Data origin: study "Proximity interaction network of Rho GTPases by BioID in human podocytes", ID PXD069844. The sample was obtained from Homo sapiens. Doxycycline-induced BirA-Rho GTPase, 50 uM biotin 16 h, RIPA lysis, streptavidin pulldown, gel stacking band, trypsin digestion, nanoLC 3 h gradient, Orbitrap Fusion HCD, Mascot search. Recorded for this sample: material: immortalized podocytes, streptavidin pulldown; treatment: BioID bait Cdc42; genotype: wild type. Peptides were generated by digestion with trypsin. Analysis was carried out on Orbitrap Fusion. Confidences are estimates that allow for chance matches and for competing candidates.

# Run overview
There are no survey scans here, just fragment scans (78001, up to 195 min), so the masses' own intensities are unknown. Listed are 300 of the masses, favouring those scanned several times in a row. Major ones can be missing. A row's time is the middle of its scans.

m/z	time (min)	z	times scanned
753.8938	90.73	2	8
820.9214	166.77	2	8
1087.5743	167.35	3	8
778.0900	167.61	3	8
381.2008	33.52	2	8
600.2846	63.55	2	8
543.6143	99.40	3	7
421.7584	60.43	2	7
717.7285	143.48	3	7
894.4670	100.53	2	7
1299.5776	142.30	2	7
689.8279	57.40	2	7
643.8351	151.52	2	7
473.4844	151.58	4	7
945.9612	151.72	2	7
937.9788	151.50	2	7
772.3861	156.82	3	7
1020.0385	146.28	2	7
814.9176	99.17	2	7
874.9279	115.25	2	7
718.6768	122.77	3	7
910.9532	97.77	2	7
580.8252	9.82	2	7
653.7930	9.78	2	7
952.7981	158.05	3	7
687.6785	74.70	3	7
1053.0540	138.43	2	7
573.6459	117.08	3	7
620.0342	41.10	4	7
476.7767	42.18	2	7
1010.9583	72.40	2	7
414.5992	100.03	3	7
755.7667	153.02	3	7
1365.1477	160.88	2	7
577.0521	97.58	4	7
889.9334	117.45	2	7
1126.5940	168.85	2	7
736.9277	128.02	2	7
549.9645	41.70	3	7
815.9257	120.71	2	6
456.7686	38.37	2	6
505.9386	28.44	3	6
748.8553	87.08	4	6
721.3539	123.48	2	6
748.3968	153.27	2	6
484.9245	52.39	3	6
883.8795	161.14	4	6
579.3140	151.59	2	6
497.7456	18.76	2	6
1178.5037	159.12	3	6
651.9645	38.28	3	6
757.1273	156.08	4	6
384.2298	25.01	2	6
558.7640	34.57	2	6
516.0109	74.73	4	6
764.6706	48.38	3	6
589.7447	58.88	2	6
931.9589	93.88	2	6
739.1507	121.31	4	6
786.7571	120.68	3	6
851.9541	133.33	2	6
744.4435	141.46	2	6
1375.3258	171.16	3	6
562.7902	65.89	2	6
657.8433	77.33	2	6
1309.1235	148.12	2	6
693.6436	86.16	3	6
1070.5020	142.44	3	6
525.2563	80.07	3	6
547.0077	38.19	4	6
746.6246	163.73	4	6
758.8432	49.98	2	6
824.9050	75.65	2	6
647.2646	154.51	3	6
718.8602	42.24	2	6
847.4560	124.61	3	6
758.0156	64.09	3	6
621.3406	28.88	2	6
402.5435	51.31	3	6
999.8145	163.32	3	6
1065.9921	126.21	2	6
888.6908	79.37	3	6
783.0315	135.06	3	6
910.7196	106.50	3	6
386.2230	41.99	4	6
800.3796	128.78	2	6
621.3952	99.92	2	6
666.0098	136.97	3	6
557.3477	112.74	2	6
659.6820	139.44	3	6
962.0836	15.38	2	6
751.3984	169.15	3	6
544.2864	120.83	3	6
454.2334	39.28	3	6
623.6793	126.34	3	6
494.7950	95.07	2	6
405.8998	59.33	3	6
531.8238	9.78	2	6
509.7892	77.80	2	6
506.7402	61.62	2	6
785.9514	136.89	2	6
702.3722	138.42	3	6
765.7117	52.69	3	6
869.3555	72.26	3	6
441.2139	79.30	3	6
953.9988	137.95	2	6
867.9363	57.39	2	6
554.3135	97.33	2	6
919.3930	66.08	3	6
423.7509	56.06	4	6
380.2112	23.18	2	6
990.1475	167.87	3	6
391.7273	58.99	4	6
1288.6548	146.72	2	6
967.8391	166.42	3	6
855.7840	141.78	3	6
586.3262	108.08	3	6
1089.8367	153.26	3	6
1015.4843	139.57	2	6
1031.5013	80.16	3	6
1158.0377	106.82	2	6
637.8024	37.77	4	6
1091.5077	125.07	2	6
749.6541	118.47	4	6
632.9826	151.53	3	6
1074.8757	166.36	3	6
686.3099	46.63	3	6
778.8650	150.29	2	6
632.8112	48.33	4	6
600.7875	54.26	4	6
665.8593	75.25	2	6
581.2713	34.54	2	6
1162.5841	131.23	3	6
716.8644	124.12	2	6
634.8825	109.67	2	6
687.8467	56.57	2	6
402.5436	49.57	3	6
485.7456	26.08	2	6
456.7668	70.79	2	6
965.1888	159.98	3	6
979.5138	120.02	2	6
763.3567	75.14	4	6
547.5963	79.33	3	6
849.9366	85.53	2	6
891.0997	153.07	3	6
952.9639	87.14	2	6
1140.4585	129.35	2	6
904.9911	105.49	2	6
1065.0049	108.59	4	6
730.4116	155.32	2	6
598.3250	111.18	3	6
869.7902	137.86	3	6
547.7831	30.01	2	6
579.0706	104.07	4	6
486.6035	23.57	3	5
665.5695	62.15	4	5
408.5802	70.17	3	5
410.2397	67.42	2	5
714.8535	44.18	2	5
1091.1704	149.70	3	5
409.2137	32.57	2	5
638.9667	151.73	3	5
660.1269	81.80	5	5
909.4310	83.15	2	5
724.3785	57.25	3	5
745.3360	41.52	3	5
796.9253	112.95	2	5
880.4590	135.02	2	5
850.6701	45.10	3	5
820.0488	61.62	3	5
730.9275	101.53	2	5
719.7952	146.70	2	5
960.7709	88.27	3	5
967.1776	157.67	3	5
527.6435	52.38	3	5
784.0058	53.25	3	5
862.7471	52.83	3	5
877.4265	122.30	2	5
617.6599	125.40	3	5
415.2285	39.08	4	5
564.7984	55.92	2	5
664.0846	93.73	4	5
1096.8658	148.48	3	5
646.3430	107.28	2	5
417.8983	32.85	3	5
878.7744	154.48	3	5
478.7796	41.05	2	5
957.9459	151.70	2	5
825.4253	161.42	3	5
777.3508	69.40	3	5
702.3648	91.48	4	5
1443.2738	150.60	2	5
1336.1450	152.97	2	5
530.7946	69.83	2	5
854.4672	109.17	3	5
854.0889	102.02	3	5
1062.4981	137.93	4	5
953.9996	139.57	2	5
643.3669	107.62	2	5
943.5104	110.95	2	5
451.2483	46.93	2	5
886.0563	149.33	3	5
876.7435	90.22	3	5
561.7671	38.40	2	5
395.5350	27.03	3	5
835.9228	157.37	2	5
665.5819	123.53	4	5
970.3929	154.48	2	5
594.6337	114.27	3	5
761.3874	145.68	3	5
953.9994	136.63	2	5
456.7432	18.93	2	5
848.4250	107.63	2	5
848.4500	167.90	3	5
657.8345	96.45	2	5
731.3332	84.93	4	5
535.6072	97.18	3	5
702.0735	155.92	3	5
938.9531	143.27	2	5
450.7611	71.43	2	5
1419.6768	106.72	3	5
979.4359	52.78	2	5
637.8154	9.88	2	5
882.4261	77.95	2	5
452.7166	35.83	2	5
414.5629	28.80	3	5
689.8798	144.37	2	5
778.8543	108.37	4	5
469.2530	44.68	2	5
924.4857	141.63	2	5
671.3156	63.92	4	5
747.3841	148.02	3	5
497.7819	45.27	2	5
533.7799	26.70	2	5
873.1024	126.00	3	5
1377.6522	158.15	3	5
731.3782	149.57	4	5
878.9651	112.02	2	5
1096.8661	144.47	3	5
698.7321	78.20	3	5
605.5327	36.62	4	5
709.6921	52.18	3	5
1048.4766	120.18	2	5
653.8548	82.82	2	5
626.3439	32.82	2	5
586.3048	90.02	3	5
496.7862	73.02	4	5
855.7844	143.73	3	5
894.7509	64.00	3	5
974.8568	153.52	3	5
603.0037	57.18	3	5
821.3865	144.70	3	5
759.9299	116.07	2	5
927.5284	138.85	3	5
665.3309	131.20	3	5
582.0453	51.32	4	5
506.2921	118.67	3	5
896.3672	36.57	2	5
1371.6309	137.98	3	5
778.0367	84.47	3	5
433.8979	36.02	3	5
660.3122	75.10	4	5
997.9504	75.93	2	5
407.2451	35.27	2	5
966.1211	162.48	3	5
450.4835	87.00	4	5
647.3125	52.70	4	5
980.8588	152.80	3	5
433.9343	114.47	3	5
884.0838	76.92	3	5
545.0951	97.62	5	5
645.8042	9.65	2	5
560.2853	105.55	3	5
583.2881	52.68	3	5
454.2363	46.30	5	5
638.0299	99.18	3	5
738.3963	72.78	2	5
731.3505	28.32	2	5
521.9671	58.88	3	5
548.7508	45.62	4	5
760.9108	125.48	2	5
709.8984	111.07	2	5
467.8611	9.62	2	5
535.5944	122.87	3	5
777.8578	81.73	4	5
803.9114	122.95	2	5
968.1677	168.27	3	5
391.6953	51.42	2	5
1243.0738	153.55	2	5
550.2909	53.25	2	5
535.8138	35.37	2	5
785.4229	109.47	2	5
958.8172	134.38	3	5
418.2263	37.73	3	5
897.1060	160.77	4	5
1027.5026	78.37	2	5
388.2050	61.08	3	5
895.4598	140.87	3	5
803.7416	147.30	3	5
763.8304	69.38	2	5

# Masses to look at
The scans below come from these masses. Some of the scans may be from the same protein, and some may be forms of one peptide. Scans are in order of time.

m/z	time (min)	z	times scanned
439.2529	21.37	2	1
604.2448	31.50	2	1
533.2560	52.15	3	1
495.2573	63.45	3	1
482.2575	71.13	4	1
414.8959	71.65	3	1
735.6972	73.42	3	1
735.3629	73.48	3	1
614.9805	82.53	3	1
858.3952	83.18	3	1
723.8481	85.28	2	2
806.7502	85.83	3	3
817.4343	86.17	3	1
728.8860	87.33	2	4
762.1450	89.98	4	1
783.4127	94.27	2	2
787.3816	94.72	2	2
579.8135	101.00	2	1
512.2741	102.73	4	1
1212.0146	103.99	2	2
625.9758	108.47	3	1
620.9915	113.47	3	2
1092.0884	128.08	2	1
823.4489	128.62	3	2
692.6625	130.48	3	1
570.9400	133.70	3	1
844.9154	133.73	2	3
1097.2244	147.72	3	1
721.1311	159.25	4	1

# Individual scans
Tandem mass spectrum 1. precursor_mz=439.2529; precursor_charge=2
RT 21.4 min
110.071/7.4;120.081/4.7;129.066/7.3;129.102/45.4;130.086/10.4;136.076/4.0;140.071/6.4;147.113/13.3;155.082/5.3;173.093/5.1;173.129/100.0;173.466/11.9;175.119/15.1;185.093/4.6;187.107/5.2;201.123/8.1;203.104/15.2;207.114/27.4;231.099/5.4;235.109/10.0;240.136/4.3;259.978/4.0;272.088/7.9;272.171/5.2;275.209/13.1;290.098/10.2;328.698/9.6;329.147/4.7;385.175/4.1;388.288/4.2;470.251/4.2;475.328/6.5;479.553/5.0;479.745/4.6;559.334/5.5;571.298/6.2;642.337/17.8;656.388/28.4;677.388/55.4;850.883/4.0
Peak annotations: {"a2": 173.13, "y6": 677.39, "y1-H2O": 129.10, "y1": 147.11, "y2": 275.21, "y1-NH3": 130.09, "internal SDS": 290.10, "b2": 201.12, "internal SDS-H2O": 272.09, "y4": 475.33, "internal VS": 187.11, "y3": 388.29, "b4-H2O": 385.18}
First choice: TVSDSIKK
How sure: near certain
From: Talin-1 (TLN1, Q9Y490)

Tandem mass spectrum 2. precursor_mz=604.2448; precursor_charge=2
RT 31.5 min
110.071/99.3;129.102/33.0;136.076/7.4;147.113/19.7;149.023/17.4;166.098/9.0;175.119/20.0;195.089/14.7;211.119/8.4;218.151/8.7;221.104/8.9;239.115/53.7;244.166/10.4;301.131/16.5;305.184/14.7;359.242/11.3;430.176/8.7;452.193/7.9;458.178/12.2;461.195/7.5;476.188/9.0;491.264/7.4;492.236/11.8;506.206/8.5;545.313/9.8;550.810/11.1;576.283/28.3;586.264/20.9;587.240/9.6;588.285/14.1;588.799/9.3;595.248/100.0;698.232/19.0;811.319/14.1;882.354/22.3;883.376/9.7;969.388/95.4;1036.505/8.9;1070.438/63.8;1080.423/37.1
Peak annotations: {"prec-H2O²⁺": 595.25, "imm(H)": 110.07, "y8": 969.39, "y9": 1070.44, "b2": 239.12, "y7": 882.35, "y1": 175.12, "y5": 698.23, "y6": 811.32, "y8-H2O²⁺": 476.19, "b2-H2O": 221.10, "a2": 211.12}
First choice: HTSALC[Carboxymethyl]NSC[Carboxymethyl]R
How sure: near certain
From: Talin-1 (TLN1, Q9Y490)

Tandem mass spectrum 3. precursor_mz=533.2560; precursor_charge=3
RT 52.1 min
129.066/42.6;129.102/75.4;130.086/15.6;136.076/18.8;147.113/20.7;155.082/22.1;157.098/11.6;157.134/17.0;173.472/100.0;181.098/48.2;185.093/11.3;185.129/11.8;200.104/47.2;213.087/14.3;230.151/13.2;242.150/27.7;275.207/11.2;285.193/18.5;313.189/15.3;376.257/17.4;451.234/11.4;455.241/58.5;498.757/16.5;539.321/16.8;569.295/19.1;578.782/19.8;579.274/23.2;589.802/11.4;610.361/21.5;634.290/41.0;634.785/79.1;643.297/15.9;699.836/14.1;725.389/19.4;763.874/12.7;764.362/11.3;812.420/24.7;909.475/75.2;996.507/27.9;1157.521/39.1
Peak annotations: {"y11-NH3²⁺": 634.79, "y1-H2O": 129.10, "y8": 909.48, "y8²⁺": 455.24, "b3": 200.10, "b2": 129.07, "y11-H2O²⁺": 634.29, "y10": 1157.52, "y9": 996.51, "internal LQ": 242.15, "y7": 812.42, "y10²⁺": 579.27, "y5": 610.36, "y1": 147.11, "y6": 725.39, "imm(Y)": 136.08, "a4": 285.19, "y3": 376.26, "internal AL-CO": 157.13, "y4": 539.32, "y9²⁺": 498.76, "y11²⁺": 643.30, "y1-NH3": 130.09, "b4": 313.19, "y12²⁺": 699.84, "internal TK": 230.15, "y14²⁺": 763.87, "internal AL": 185.13, "internal SP-CO": 157.10, "internal SP": 185.09, "y2": 275.21}
First choice: AGALQC[Carboxymethyl]SPSDAYTKK
How sure: near certain
From: Talin-1 (TLN1, Q9Y490)

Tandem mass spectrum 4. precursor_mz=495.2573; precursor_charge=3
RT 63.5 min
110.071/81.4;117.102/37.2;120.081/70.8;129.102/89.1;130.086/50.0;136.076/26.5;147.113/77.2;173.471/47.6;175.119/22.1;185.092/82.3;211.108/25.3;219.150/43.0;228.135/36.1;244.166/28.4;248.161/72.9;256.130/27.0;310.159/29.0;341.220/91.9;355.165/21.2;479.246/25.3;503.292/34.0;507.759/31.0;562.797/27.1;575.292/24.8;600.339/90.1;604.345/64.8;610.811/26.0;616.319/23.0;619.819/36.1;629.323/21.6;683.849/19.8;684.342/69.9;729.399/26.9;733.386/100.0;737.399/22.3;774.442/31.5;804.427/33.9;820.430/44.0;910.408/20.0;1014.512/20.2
Peak annotations: {"y1-H2O": 129.10, "imm(H)": 110.07, "y1": 147.11, "y2": 248.16, "y13-NH3²⁺": 684.34, "y1-NH3": 130.09, "y8": 820.43, "b2": 228.14, "y12-H2O²⁺": 619.82, "y10²⁺": 507.76, "b2-NH3": 211.11, "y9²⁺": 479.25, "y10": 1014.51, "y13-H2O²⁺": 683.85}
First choice: VQELGHGC[Carboxymethyl]AALVTK
How sure: very likely
From: Talin-1 (TLN1, Q9Y490)

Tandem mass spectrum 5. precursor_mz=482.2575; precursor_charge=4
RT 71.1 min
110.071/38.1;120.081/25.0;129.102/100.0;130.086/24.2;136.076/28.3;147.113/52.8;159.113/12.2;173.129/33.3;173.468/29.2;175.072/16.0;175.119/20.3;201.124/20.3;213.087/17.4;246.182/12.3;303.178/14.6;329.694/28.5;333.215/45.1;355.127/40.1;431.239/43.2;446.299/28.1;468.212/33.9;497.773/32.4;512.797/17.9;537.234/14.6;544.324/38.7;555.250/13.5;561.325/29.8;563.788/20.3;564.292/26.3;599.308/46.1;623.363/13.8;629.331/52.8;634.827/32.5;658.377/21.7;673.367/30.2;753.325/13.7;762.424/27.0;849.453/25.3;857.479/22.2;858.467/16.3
Peak annotations: {"y1-H2O": 129.10, "b7": 629.33, "y1": 147.11, "b13²⁺": 599.31, "y3": 333.22, "imm(H)": 110.07, "internal IS-CO": 173.13, "b14²⁺": 634.83, "y10²⁺": 497.77, "y5": 561.33, "y6²⁺": 329.69, "y4": 446.30, "b12²⁺+i": 564.29, "imm(F)": 120.08, "y1-NH3": 130.09, "y9": 857.48, "y6": 658.38, "b12²⁺": 563.79, "internal IS": 201.12, "internal PD": 213.09, "y2": 246.18}
First choice: GGLKGSEVGFHGAAPDISVK
How sure: near certain
From: Neuroblast differentiation-associated protein AHNAK (AHNAK, Q09666)

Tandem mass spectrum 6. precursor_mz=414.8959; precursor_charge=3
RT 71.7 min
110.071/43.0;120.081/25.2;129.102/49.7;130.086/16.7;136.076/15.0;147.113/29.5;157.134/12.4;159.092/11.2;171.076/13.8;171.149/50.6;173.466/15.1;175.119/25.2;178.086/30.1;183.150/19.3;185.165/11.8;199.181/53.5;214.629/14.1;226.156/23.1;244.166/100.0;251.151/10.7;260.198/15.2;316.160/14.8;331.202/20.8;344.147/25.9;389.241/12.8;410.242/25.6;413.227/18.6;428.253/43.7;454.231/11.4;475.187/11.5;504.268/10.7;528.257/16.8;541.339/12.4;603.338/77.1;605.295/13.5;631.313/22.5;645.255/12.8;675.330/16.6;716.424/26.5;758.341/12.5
Peak annotations: {"y2": 244.17, "y1-H2O": 129.10, "y4": 428.25, "y1": 147.11, "y4-H2O": 410.24, "imm(F)": 120.08, "y2-H2O": 226.16, "y3": 331.20, "y1-NH3": 130.09, "y4²⁺": 214.63, "b5": 605.30, "y5": 541.34}
First choice: FK[Carboxymethyl]AEAPLPSPK
How sure: likely
From: Neuroblast differentiation-associated protein AHNAK (AHNAK, Q09666), if the peptide is right

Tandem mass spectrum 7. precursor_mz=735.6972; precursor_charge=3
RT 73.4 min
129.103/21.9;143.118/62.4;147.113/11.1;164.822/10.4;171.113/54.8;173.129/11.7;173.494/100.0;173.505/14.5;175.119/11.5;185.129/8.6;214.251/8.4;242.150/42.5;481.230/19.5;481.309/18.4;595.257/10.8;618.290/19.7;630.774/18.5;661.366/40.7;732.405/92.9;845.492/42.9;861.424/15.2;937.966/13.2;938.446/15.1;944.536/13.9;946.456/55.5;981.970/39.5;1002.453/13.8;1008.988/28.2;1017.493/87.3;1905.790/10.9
Peak annotations: {"y7": 732.41, "y19²⁺": 1017.49, "a2": 143.12, "y17²⁺": 946.46, "b2": 171.11, "y8": 845.49, "b3": 242.15, "y6": 661.37, "y18²⁺": 981.97, "y19-NH3²⁺": 1008.99, "b12²⁺": 630.77, "y1": 175.12, "internal IA": 185.13}
First choice: AVAAGNSC[Carboxymethyl]RQEDVIATANLSR with an M+1 precursor
How sure: very likely
From: Talin-1 (TLN1, Q9Y490) (or a close relative)

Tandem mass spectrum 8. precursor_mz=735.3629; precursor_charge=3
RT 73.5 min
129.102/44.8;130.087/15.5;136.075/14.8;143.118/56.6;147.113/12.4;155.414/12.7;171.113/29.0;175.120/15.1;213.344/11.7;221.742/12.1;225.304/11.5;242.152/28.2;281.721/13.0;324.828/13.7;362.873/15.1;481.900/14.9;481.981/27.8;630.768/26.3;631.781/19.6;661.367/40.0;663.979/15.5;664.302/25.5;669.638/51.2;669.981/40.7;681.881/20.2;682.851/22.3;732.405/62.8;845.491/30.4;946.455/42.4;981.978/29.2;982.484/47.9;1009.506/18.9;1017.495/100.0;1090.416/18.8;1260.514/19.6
Peak annotations: {"y19²⁺": 1017.50, "y7": 732.41, "a2": 143.12, "y18²⁺+i": 982.48, "y17²⁺": 946.46, "y6": 661.37, "y8": 845.49, "y18²⁺": 981.98, "b2": 171.11, "b3": 242.15, "b12²⁺": 630.77, "y1": 175.12}
First choice: AVAAGNSC[Carboxymethyl]RQEDVIATANLSR
How sure: very likely
From: Talin-1 (TLN1, Q9Y490) (or a close relative)

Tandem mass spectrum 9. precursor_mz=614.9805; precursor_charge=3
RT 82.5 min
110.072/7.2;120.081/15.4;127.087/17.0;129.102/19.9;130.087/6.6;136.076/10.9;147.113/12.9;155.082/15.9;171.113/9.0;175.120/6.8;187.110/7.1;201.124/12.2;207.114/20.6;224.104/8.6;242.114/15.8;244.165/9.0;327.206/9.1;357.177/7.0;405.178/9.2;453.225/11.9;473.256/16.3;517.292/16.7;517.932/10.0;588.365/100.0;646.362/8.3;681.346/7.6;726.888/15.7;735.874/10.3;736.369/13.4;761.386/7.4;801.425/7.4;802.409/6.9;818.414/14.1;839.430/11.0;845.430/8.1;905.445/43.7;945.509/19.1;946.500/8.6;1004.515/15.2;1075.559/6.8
Peak annotations: {"y8": 905.45, "y1-H2O": 129.10, "a2": 127.09, "b2": 155.08, "b3": 242.11, "y9": 1004.52, "y7": 818.41, "y14-NH3²⁺": 736.37, "y1": 147.11, "internal SL": 201.12, "y8²⁺": 453.23, "b9": 839.43, "y14-H2O²⁺": 735.87, "y3": 405.18, "y2": 244.17, "internal AV": 171.11, "b3-H2O": 224.10, "y5": 646.36, "y15²⁺": 801.43, "y6": 761.39, "internal VS": 187.11, "internal GDLA": 357.18, "y10": 1075.56, "y1-NH3": 130.09}
First choice: GPSLQGDLAVSGDIKC[Carboxymethyl]PK
How sure: near certain
From: Neuroblast differentiation-associated protein AHNAK (AHNAK, Q09666)

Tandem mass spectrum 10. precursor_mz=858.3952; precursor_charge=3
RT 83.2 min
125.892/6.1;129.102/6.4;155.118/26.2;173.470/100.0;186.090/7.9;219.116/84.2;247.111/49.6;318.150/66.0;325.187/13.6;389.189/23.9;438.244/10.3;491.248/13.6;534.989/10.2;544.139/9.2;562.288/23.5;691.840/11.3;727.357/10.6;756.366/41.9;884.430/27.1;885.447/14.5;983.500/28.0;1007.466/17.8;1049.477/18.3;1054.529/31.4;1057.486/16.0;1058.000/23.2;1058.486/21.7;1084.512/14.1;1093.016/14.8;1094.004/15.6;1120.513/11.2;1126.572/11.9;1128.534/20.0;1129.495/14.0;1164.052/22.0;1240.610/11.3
Peak annotations: {"a2": 219.12, "b3": 318.15, "b2": 247.11, "y7": 756.37, "y10": 1054.53, "y9": 983.50, "y8": 884.43, "b4": 389.19, "y5": 562.29, "y23²⁺": 1164.05, "y22²⁺": 1128.53, "y20²⁺": 1057.49, "y21²⁺": 1093.02, "y21-NH3²⁺": 1084.51, "y4": 491.25, "b4-CH4SO": 325.19, "internal AN": 186.09, "y1-H2O": 129.10}
First choice: M[Oxidation]VAAATNNLC[Carboxymethyl]EAANAAVQGHASQEK
How sure: very likely
From: Talin-1 (TLN1, Q9Y490)

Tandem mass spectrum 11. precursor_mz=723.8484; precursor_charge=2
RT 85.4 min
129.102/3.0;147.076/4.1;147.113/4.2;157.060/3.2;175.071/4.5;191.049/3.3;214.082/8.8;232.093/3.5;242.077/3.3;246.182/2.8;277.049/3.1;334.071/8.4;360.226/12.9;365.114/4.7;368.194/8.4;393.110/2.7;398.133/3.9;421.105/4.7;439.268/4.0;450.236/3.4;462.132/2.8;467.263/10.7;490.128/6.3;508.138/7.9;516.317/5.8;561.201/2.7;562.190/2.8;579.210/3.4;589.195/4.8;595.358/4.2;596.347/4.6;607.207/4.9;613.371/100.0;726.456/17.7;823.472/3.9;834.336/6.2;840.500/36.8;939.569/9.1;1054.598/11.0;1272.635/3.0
Peak annotations: {"y6": 613.37, "y8": 840.50, "y7": 726.46, "y3": 360.23, "y10": 1054.60, "internal PGVNV": 467.26, "y9": 939.57, "b3-H2O": 214.08, "internal PGVN": 368.19, "internal GC[Carboxymethyl]D": 334.07, "b5": 508.14, "b5-H2O": 490.13, "b8": 834.34, "y5": 516.32, "b6": 607.21, "b6-H2O": 589.20, "a4": 365.11, "internal SGC[Carboxymethyl]D": 421.11, "y6-NH3": 596.35, "b2": 175.07, "y1": 147.11, "a2": 147.08, "y8-NH3": 823.47, "b3": 232.09, "a6": 579.21, "b2-H2O": 157.06, "internal C[Carboxymethyl]D": 277.05, "y12": 1272.64, "y1-H2O": 129.10, "y2": 246.18, "b4": 393.11}
First choice: SSGC[Carboxymethyl]DVNLPGVNVK
How sure: near certain
From: Neuroblast differentiation-associated protein AHNAK (AHNAK, Q09666)

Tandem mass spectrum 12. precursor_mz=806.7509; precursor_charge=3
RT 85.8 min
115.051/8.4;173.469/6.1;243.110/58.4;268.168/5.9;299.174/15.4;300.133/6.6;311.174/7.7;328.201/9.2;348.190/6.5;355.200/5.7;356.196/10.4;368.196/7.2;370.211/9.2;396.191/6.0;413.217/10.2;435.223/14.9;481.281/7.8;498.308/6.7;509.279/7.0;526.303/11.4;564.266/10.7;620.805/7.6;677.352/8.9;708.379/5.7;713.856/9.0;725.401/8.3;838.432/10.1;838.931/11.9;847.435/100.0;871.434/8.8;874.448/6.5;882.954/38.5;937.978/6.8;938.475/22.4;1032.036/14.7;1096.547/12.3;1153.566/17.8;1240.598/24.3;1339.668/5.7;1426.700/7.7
Peak annotations: {"y18²⁺": 847.44, "b3": 243.11, "y19²⁺": 882.95, "y13": 1240.60, "y20-NH3²⁺": 938.48, "y12": 1153.57, "internal GQI": 299.17, "y5": 435.22, "y22²⁺": 1032.04, "y11": 1096.55, "y18-H2O²⁺+i": 838.93, "b6": 526.30, "y6": 564.27, "b4": 356.20, "b5": 413.22, "y18-H2O²⁺": 838.43, "internal GLQA": 370.21, "a4": 328.20, "y15²⁺": 713.86, "y7": 677.35, "y9": 871.43, "b2": 115.05, "b8": 725.40, "y15": 1426.70, "y13²⁺": 620.81, "b6-NH3": 509.28, "y20-H2O²⁺": 937.98, "a6": 498.31, "y19-NH3²⁺": 874.45, "y4": 348.19, "b5-NH3": 396.19, "internal PGL": 268.17, "b8-NH3": 708.38, "internal PGLS": 355.20, "y14": 1339.67}
First choice: GGQIGLQAPGLSVSGPQGHLESGSGK
How sure: near certain
From: Neuroblast differentiation-associated protein AHNAK (AHNAK, Q09666)

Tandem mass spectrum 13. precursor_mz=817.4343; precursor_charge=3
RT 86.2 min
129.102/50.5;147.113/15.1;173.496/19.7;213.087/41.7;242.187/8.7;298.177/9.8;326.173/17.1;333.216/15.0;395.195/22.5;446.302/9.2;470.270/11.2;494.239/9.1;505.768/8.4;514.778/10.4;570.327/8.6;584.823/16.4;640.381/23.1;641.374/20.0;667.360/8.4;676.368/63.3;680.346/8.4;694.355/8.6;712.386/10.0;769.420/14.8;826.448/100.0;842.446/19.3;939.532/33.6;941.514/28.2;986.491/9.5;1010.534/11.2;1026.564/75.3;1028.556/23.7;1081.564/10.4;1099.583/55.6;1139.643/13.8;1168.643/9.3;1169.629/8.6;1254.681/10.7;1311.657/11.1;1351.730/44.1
Peak annotations: {"y8": 826.45, "y10": 1026.56, "y13²⁺": 676.37, "b13": 1099.58, "y1-H2O": 129.10, "y13": 1351.73, "internal PD": 213.09, "y9": 939.53, "b11": 941.51, "b12": 1028.56, "y6": 640.38, "b7": 641.37, "b10": 842.45, "internal PDI": 326.17, "y1": 147.11, "y3": 333.22, "y7": 769.42, "y11": 1139.64, "y9²⁺": 470.27, "b12-H2O": 1010.53, "b15": 1311.66, "y12": 1254.68, "b12²⁺": 514.78, "b13-H2O": 1081.56, "y4": 446.30, "b2": 242.19, "y11²⁺": 570.33, "y13-H2O²⁺": 667.36, "b12-H2O²⁺": 505.77}
First choice: IKGGADVSGGVSAPDISLGEGHLSVK
How sure: near certain
From: Neuroblast differentiation-associated protein AHNAK (AHNAK, Q09666)

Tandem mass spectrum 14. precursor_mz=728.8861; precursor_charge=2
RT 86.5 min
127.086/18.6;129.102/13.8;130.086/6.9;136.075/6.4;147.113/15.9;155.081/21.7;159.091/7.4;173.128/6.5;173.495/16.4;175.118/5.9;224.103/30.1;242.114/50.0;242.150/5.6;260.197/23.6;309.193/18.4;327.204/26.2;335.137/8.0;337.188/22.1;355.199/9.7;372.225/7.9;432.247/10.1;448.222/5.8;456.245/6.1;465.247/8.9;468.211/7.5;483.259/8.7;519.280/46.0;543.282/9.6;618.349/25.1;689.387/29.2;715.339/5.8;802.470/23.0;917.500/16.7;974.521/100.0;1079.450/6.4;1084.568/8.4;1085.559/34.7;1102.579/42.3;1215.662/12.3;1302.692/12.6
Against scan 9, this peptide measures about 386.16 Da lighter. Recurring here: scan 9's b2, b3 and y1. Moved by the same mass: that scan's y5 to 260.20 (y2 here), y7 to 432.25 (y4 here), y8 to 519.28 (y5 here), y9 to 618.35 (y6 here), y10 to 689.39 (y7 here).
Peak annotations: {"y10": 974.52, "b3": 242.11, "y5": 519.28, "y11": 1102.58, "y11-NH3": 1085.56, "b3-H2O": 224.10, "y7": 689.39, "a4": 327.20, "y6": 618.35, "y2": 260.20, "y8": 802.47, "b4-H2O": 337.19, "b2": 155.08, "a2": 127.09, "y9": 917.50, "y1": 147.11, "y1-H2O": 129.10, "y13": 1302.69, "y12": 1215.66, "y4": 432.25, "b4": 355.20, "y11-NH3²⁺": 543.28, "b5-H2O": 465.25, "b5": 483.26, "y11-H2O": 1084.57, "y1-NH3": 130.09, "internal LQ": 242.15}
First choice: GPSLQGDLAVSGDIK
How sure: near certain
From: Neuroblast differentiation-associated protein AHNAK (AHNAK, Q09666)

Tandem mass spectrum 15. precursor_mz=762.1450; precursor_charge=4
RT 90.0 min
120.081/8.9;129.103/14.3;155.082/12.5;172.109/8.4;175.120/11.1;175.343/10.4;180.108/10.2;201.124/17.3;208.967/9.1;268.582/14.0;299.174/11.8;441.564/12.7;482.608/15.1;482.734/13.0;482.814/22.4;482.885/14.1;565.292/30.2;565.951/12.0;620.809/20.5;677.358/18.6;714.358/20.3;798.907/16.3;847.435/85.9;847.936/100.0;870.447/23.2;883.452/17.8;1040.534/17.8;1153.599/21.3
Peak annotations: {"y18²⁺+i": 847.94, "y18²⁺": 847.44, "y18³⁺": 565.29, "b9": 870.45, "b12": 1153.60, "y13²⁺": 620.81, "y7": 677.36, "b11": 1040.53, "a2": 201.12, "y17²⁺": 798.91, "y1-H2O": 129.10, "internal PG": 155.08, "internal GQI": 299.17}
First choice: VEGGVK[Carboxymethyl]GGQIGLQAPGLSVSGPQGHLESGSGK
How sure: long shot
From: Neuroblast differentiation-associated protein AHNAK (AHNAK, Q09666), if the peptide is right

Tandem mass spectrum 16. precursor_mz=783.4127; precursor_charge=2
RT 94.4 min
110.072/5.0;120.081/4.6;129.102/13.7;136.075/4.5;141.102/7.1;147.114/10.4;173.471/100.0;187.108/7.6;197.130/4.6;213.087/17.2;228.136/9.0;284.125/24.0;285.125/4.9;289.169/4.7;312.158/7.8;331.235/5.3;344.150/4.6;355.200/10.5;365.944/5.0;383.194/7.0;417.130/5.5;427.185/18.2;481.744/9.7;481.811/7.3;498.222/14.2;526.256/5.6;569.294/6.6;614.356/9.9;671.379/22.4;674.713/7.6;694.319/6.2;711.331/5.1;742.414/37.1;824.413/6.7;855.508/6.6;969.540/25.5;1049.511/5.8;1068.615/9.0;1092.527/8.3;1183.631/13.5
Peak annotations: {"y8": 742.41, "y10": 969.54, "b3": 284.13, "y7": 671.38, "internal PDVD": 427.19, "internal PD": 213.09, "b5": 498.22, "y1-H2O": 129.10, "y12": 1183.63, "a4": 355.20, "y1": 147.11, "y6": 614.36, "internal NI": 228.14, "y11": 1068.62, "internal PDV": 312.16, "a2": 141.10, "b4": 383.19, "b8": 824.41, "y9": 855.51, "b11": 1049.51, "internal PDVDV": 526.26, "y3": 331.24, "b7": 711.33}
First choice: APDVDVNIAGPDAALK
How sure: near certain
From: Neuroblast differentiation-associated protein AHNAK (AHNAK, Q09666)

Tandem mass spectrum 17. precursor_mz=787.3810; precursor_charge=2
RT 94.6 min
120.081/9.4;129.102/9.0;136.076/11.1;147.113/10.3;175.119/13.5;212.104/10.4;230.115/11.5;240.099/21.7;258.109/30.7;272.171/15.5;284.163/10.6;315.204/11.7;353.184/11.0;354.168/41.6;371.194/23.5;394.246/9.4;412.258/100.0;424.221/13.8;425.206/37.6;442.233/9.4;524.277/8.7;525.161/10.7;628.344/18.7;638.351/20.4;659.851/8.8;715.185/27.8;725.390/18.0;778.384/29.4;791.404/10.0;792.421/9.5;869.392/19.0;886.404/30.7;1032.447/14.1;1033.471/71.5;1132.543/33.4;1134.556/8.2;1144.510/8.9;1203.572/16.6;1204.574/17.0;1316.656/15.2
Peak annotations: {"y4": 412.26, "b9": 1033.47, "b3-NH3": 354.17, "b4-NH3": 425.21, "y10": 1132.54, "y8": 886.40, "b2": 258.11, "prec-H2O²⁺": 778.38, "b3": 371.19, "b2-H2O": 240.10, "y6": 638.35, "y7": 725.39, "y11+i": 1204.57, "y11": 1203.57, "y12": 1316.66, "b4-H2O": 424.22, "y3": 315.20, "a2": 230.12, "b3-H2O": 353.18, "y1": 147.11, "imm(F)": 120.08, "y4-H2O": 394.25, "b4": 442.23, "y1-H2O": 129.10, "b10-H2O": 1144.51, "b5-NH3": 524.28}
First choice: QELAVFC[Carboxymethyl]SPEPPAK
How sure: near certain
From: Talin-1 (TLN1, Q9Y490)

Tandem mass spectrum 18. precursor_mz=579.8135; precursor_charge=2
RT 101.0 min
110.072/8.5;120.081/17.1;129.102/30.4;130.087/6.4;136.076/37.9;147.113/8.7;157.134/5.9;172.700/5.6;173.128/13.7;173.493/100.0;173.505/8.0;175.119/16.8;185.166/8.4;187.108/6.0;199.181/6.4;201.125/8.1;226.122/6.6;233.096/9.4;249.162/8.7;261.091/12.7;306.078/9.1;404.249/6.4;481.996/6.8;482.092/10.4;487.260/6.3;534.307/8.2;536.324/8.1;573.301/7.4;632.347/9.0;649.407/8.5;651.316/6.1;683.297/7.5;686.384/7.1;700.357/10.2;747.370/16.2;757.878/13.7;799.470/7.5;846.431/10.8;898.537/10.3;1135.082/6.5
Peak annotations: {"y1": 175.12, "b2": 261.09, "y8": 898.54, "a2": 233.10, "y7": 799.47, "y5": 573.30, "y6": 686.38}
First choice: C[Carboxymethyl]VVILPDSVR
How sure: very likely
From: Cystathionine beta-synthase (CBS, P35520)

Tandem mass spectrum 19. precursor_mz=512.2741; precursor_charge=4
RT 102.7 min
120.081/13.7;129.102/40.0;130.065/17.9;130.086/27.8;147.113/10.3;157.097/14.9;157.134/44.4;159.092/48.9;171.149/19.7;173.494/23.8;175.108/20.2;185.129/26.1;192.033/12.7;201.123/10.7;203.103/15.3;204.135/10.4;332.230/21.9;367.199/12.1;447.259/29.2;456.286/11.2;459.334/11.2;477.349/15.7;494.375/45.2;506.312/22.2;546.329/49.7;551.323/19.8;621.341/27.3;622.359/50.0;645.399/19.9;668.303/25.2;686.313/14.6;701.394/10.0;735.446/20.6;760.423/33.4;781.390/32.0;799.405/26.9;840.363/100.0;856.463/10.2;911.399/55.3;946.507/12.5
Peak annotations: {"y5": 546.33, "imm(W)": 159.09, "y1-H2O": 129.10, "y7": 760.42, "y4": 447.26, "y1-NH3": 130.09, "y3": 332.23, "a2": 175.11, "y6": 645.40, "b2": 203.10, "y8": 946.51, "internal DIVK": 456.29, "y2": 204.14, "y1": 147.11, "y15-NH3²⁺": 856.46, "y12²⁺": 701.39}
First choice: TTDDIVKVEVWDVVDKGK
How sure: near certain
From: Rab-like protein 6 (RABL6, Q3YEC7)

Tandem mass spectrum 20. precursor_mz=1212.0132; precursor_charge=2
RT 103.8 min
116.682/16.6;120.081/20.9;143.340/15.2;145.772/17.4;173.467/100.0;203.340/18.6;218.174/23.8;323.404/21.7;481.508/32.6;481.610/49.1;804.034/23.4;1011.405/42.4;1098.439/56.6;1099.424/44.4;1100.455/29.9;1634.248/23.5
Peak annotations: {"y9": 1098.44, "y8": 1011.41, "imm(F)": 120.08}
First choice: EVFSSC[Carboxymethyl]SSEVVLSGDDEEYQR
How sure: toss-up
From: Neuroblast differentiation-associated protein AHNAK (AHNAK, Q09666), if the peptide is right

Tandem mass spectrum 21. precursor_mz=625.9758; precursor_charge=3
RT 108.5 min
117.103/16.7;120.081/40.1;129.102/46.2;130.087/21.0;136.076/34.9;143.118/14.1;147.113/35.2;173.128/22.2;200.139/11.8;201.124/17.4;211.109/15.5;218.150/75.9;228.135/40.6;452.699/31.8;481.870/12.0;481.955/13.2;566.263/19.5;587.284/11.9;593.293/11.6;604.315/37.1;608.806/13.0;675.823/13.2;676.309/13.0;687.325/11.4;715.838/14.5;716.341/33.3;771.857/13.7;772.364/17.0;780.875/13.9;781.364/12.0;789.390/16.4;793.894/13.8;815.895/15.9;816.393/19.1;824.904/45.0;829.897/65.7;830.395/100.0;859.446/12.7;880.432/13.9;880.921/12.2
Peak annotations: {"y2": 218.15, "y1-H2O": 129.10, "y16²⁺": 824.90, "b2": 228.14, "y1": 147.11, "y1-NH3": 130.09, "y16-NH3²⁺": 816.39, "y2-NH3": 201.12, "y15²⁺": 789.39, "y16-H2O²⁺": 815.90, "b2-NH3": 211.11, "y15-NH3²⁺": 780.88, "y13²⁺": 675.82, "y8": 859.45, "a2": 200.14}
First choice: VQANLGAPDINIEGLDAK + a calcium ion in place of two protons (+37.947 Da) (site open)
How sure: toss-up
From: Neuroblast differentiation-associated protein AHNAK (AHNAK, Q09666), if the peptide is right

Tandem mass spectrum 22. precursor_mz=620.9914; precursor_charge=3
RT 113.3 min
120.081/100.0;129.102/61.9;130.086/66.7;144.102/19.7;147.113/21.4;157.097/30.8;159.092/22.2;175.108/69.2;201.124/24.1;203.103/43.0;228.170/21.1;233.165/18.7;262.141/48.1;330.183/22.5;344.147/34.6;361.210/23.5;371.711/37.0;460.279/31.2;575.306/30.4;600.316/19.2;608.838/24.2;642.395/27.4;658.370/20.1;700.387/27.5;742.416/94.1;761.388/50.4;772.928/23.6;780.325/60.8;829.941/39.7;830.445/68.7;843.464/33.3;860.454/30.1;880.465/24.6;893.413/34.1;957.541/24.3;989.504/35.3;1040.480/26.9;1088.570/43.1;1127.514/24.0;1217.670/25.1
Compared with scan 19, the neutral mass is about 185.11 Da lighter. The peaks in common include scan 19's b2 and y1. Moved by the same mass: that scan's y4 to 262.14 (y2 here), y5 to 361.21 (y3 here), y6 to 460.28 (y4 here), y7 to 575.31 (y5 here), y8 to 761.39 (y6 here).
Peak annotations: {"a2": 175.11, "y14²⁺+i": 830.45, "y1-NH3": 130.09, "y1-H2O": 129.10, "y6": 761.39, "y2": 262.14, "y9": 1088.57, "b2": 203.10, "y14²⁺": 829.94, "y8": 989.50, "internal DDI": 344.15, "y4": 460.28, "y5": 575.31, "y7": 860.45, "y15²⁺": 880.47, "y10²⁺": 608.84, "y3": 361.21, "imm(W)": 159.09, "y1": 147.11, "internal VK": 228.17, "y11²⁺": 658.37, "y10-NH3²⁺": 600.32}
First choice: TTDDIVKVEVWDVVDK
How sure: near certain
From: Rab-like protein 6 (RABL6, Q3YEC7)

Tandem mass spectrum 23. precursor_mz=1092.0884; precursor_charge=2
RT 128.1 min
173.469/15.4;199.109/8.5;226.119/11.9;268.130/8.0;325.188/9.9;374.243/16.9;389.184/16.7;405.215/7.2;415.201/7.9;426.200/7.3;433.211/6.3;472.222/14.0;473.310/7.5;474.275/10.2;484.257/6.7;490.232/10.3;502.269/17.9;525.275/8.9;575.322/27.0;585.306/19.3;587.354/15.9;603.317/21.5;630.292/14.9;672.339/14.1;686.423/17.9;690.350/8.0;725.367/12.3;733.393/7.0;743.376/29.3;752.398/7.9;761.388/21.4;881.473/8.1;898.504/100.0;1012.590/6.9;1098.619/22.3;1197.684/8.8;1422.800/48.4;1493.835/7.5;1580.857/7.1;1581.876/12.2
Peak annotations: {"y8": 898.50, "y13": 1422.80, "b8-H2O": 743.38, "a6": 575.32, "y10": 1098.62, "b6": 603.32, "b8": 761.39, "b6-H2O": 585.31, "internal PSFGI": 502.27, "y6": 686.42, "y3": 374.24, "internal PSFG": 389.18, "y5": 587.35, "b7-H2O": 672.34, "b5-H2O": 472.22, "internal PQ": 226.12, "b5": 490.23, "internal PQV": 325.19, "y11": 1197.68, "b2": 199.11, "y8-NH3": 881.47, "b7": 690.35, "b3-H2O": 268.13, "b4-H2O": 415.20, "y14": 1493.84, "y4": 473.31, "internal PDVN": 426.20, "a4": 405.22, "a8": 733.39, "b4": 433.21}
First choice: TPSFGISAPQVSIPDVNVNLK
How sure: near certain
From: Neuroblast differentiation-associated protein AHNAK (AHNAK, Q09666)

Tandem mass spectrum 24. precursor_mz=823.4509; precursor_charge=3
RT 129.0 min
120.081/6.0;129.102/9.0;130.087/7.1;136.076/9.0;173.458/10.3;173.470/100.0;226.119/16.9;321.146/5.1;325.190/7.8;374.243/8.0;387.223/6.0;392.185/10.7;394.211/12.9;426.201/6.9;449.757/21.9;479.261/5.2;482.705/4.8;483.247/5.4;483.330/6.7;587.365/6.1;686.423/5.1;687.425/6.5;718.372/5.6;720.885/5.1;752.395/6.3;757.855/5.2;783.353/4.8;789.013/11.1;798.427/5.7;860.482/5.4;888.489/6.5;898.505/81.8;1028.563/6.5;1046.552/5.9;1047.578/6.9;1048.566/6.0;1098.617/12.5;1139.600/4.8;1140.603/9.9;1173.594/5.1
Peak annotations: {"y8": 898.51, "y8²⁺": 449.76, "y10": 1098.62, "y1-H2O": 129.10, "y3": 374.24, "internal PQV": 325.19, "y1-NH3": 130.09, "internal PDVN": 426.20, "b8": 888.49, "imm(F)": 120.08, "b3": 387.22, "b10": 1046.55, "b6": 718.37, "b9-H2O²⁺": 479.26, "b14-NH3²⁺": 720.89, "y6": 686.42}
First choice: VK[Carboxymethyl]TPSFGISAPQVSIPDVNVNLK
How sure: toss-up
From: Neuroblast differentiation-associated protein AHNAK (AHNAK, Q09666), if the peptide is right

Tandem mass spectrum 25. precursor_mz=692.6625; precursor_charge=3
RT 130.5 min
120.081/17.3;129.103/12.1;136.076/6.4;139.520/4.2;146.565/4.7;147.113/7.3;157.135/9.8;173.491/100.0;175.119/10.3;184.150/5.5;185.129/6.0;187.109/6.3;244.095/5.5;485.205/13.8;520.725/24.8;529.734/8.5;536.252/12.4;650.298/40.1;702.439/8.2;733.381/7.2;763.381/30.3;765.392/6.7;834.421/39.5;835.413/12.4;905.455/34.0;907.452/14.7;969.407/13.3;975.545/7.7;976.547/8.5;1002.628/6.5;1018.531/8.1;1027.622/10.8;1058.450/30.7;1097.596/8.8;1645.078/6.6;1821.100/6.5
Peak annotations: {"y5": 650.30, "y7": 834.42, "y8": 905.46, "b10": 1058.45, "y6": 763.38, "b9-H2O": 969.41, "y4": 536.25, "y1": 175.12, "y9": 1018.53}
First choice: APGQLEC[Carboxymethyl]ETAIAALNSC[Carboxymethyl]LR
How sure: very likely
From: Talin-1 (TLN1, Q9Y490)

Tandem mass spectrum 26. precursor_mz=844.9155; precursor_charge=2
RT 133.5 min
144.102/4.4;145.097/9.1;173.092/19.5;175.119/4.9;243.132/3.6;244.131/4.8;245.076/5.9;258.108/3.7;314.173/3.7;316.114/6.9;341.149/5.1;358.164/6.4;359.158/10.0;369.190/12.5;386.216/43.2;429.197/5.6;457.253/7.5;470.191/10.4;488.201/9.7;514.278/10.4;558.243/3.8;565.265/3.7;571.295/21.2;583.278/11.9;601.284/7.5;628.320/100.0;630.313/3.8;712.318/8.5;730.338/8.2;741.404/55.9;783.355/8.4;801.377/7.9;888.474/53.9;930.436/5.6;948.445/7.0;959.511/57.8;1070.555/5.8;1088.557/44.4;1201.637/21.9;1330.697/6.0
Peak annotations: {"y8": 628.32, "y11": 959.51, "y9": 741.40, "y10": 888.47, "y12": 1088.56, "y4": 386.22, "y13": 1201.64, "y7": 571.30, "b2": 173.09, "y4-NH3": 369.19, "b6-H2O": 583.28, "y6": 514.28, "b5-H2O": 470.19, "b4": 359.16, "b5": 488.20, "a2": 145.10, "b7-H2O": 712.32, "b8-H2O": 783.36, "b7": 730.34, "b8": 801.38, "y5": 457.25, "b6": 601.28, "b9": 948.45, "internal ADE": 316.11, "internal DEL": 358.16, "y14": 1330.70, "internal DE": 245.08, "y12-H2O": 1070.56, "internal ADEL": 429.20, "b9-H2O": 930.44, "b4-H2O": 341.15, "y1": 175.12, "b3": 244.13, "internal AAD": 258.11, "internal LEA": 314.17}
First choice: TAADELEAFLGGGAPGGR
How sure: near certain
From: Rab-like protein 6 (RABL6, Q3YEC7)

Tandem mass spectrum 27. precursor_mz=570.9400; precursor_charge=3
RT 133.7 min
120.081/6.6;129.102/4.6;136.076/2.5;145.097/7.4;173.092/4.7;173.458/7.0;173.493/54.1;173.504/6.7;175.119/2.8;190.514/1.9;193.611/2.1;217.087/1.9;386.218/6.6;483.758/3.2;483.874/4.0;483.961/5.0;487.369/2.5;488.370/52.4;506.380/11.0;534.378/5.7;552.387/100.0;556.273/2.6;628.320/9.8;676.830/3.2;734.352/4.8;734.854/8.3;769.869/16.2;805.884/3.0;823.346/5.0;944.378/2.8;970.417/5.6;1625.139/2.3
Peak annotations: {"y16²⁺": 769.87, "y8": 628.32, "y15²⁺+i": 734.85, "a2": 145.10, "y4": 386.22, "imm(F)": 120.08, "b9": 970.42, "b8": 823.35, "y15²⁺": 734.35, "b2": 173.09, "y14²⁺": 676.83, "y1": 175.12, "y4²⁺": 193.61}
First choice: TAADELEAFLGGGAPGGR, carrying a sodium ion in place of a proton (+21.982 Da) at an undetermined site
How sure: toss-up
From: Rab-like protein 6 (RABL6, Q3YEC7), if the peptide is right

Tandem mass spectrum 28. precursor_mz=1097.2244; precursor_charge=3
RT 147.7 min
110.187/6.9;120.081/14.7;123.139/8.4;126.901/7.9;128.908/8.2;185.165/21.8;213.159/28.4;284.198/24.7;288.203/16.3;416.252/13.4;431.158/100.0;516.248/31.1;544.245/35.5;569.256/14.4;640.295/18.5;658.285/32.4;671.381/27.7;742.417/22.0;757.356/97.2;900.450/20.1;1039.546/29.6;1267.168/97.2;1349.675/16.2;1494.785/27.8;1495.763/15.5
Peak annotations: {"b4": 431.16, "b7": 757.36, "y26²⁺": 1267.17, "b5": 544.25, "b6": 658.29, "a5": 516.25, "y15": 1494.79, "y7": 671.38, "y8": 742.42, "internal PDVDVN": 640.30, "imm(F)": 120.08, "internal PGGEID": 569.26}
First choice: [Gln->pyro-Glu]-QGFDLNVPGGEIDASLKAPDVDVNIAGPDAALK
How sure: toss-up
From: Neuroblast differentiation-associated protein AHNAK (AHNAK, Q09666), if the peptide is right

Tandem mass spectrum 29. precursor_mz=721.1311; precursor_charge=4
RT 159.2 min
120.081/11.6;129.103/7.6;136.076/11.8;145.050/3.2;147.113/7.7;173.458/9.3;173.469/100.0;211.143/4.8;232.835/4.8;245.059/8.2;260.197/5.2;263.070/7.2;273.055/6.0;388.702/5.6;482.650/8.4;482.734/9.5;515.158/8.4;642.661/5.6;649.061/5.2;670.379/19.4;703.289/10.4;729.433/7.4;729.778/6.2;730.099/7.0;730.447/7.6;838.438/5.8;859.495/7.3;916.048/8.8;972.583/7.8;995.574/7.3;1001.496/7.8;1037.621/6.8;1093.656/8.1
Peak annotations: {"y6": 670.38, "imm(Y)": 136.08, "y16²⁺": 916.05, "b5-H2O": 515.16, "y19²⁺": 1093.66, "y17²⁺": 972.58, "y1": 147.11, "y1-H2O": 129.10, "y19³⁺": 729.43, "y15²⁺": 859.50, "a2": 263.07, "b2-H2O": 273.06, "y2": 260.20}
First choice: EC[Carboxymethyl]ANGYLELLDHVLLTLQKPSPELK
How sure: very likely
From: Talin-1 (TLN1, Q9Y490)

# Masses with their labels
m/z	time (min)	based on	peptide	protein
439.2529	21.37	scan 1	TVSDSIKK	TLN1
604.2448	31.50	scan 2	HTSALC[Carboxymethyl]NSC[Carboxymethyl]R	TLN1
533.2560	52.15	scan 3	AGALQC[Carboxymethyl]SPSDAYTKK	TLN1
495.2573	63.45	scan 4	VQELGHGC[Carboxymethyl]AALVTK	TLN1
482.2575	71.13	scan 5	GGLKGSEVGFHGAAPDISVK	AHNAK
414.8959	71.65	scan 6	FK[Carboxymethyl]AEAPLPSPK (uncertain)	AHNAK, if the peptide is right
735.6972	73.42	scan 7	AVAAGNSC[Carboxymethyl]RQEDVIATANLSR with an M+1 precursor	TLN1 (or a close relative)
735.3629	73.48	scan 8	AVAAGNSC[Carboxymethyl]RQEDVIATANLSR	TLN1 (or a close relative)
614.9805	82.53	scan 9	GPSLQGDLAVSGDIKC[Carboxymethyl]PK	AHNAK
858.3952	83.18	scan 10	M[Oxidation]VAAATNNLC[Carboxymethyl]EAANAAVQGHASQEK	TLN1
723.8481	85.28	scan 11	SSGC[Carboxymethyl]DVNLPGVNVK	AHNAK
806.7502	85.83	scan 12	GGQIGLQAPGLSVSGPQGHLESGSGK	AHNAK
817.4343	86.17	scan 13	IKGGADVSGGVSAPDISLGEGHLSVK	AHNAK
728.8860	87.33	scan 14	GPSLQGDLAVSGDIK	AHNAK
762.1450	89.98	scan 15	VEGGVK[Carboxymethyl]GGQIGLQAPGLSVSGPQGHLESGSGK (only a guess)	AHNAK, if the peptide is right
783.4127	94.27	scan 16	APDVDVNIAGPDAALK	AHNAK
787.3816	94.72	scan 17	QELAVFC[Carboxymethyl]SPEPPAK	TLN1
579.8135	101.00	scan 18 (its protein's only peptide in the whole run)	C[Carboxymethyl]VVILPDSVR	CBS (rests on one peptide)
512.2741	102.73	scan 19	TTDDIVKVEVWDVVDKGK	RABL6
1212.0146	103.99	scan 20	EVFSSC[Carboxymethyl]SSEVVLSGDDEEYQR (uncertain)	AHNAK, if the peptide is right
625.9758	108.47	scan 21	VQANLGAPDINIEGLDAK plus a calcium ion in place of two protons (+37.947 Da), site not determined (only a guess)	AHNAK, if the peptide is right
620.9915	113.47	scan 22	TTDDIVKVEVWDVVDK	RABL6
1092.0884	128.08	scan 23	TPSFGISAPQVSIPDVNVNLK	AHNAK
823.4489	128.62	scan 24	VK[Carboxymethyl]TPSFGISAPQVSIPDVNVNLK (only a guess)	AHNAK, if the peptide is right
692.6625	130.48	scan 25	APGQLEC[Carboxymethyl]ETAIAALNSC[Carboxymethyl]LR	TLN1
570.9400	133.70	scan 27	TAADELEAFLGGGAPGGR and a sodium ion in place of a proton (+21.982 Da), position not fixed by the fragments (only a guess)	RABL6, if the peptide is right
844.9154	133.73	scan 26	TAADELEAFLGGGAPGGR	RABL6
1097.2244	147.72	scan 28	[Gln->pyro-Glu]-QGFDLNVPGGEIDASLKAPDVDVNIAGPDAALK (uncertain)	AHNAK, if the peptide is right
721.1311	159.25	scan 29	EC[Carboxymethyl]ANGYLELLDHVLLTLQKPSPELK	TLN1

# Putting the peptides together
- Scans 1, 2, 3, 4, 7, 8, 10, 17, 25 and 29: 9 peptides of Talin-1 (TLN1, Q9Y490). These scans cover residues 1501-1510, 1639-1646, 1655-1673, 1920-1948, 2155-2168, 2189-2209, 2242-2266 and 2399-2423 of its 2541 residues. 1 of the peptides could also come from a close relative.
- Scans 5, 9, 11, 12, 13, 14, 16 and 23: 8 peptides of Neuroblast differentiation-associated protein AHNAK (AHNAK, Q09666). These scans cover residues 5057-5072, 5184-5204, 5367-5384, 5499-5512, 5525-5544, 5566-5591 and 5630-5655 of its 5890 residues. Scans 6, 15, 20, 21, 24 and 28 may belong here too.
- Scans 19, 22 and 26: 3 peptides of Rab-like protein 6 (RABL6, Q3YEC7). These scans cover residues 89-106 and 702-719 of its 729 residues. Scan 27 may belong here too.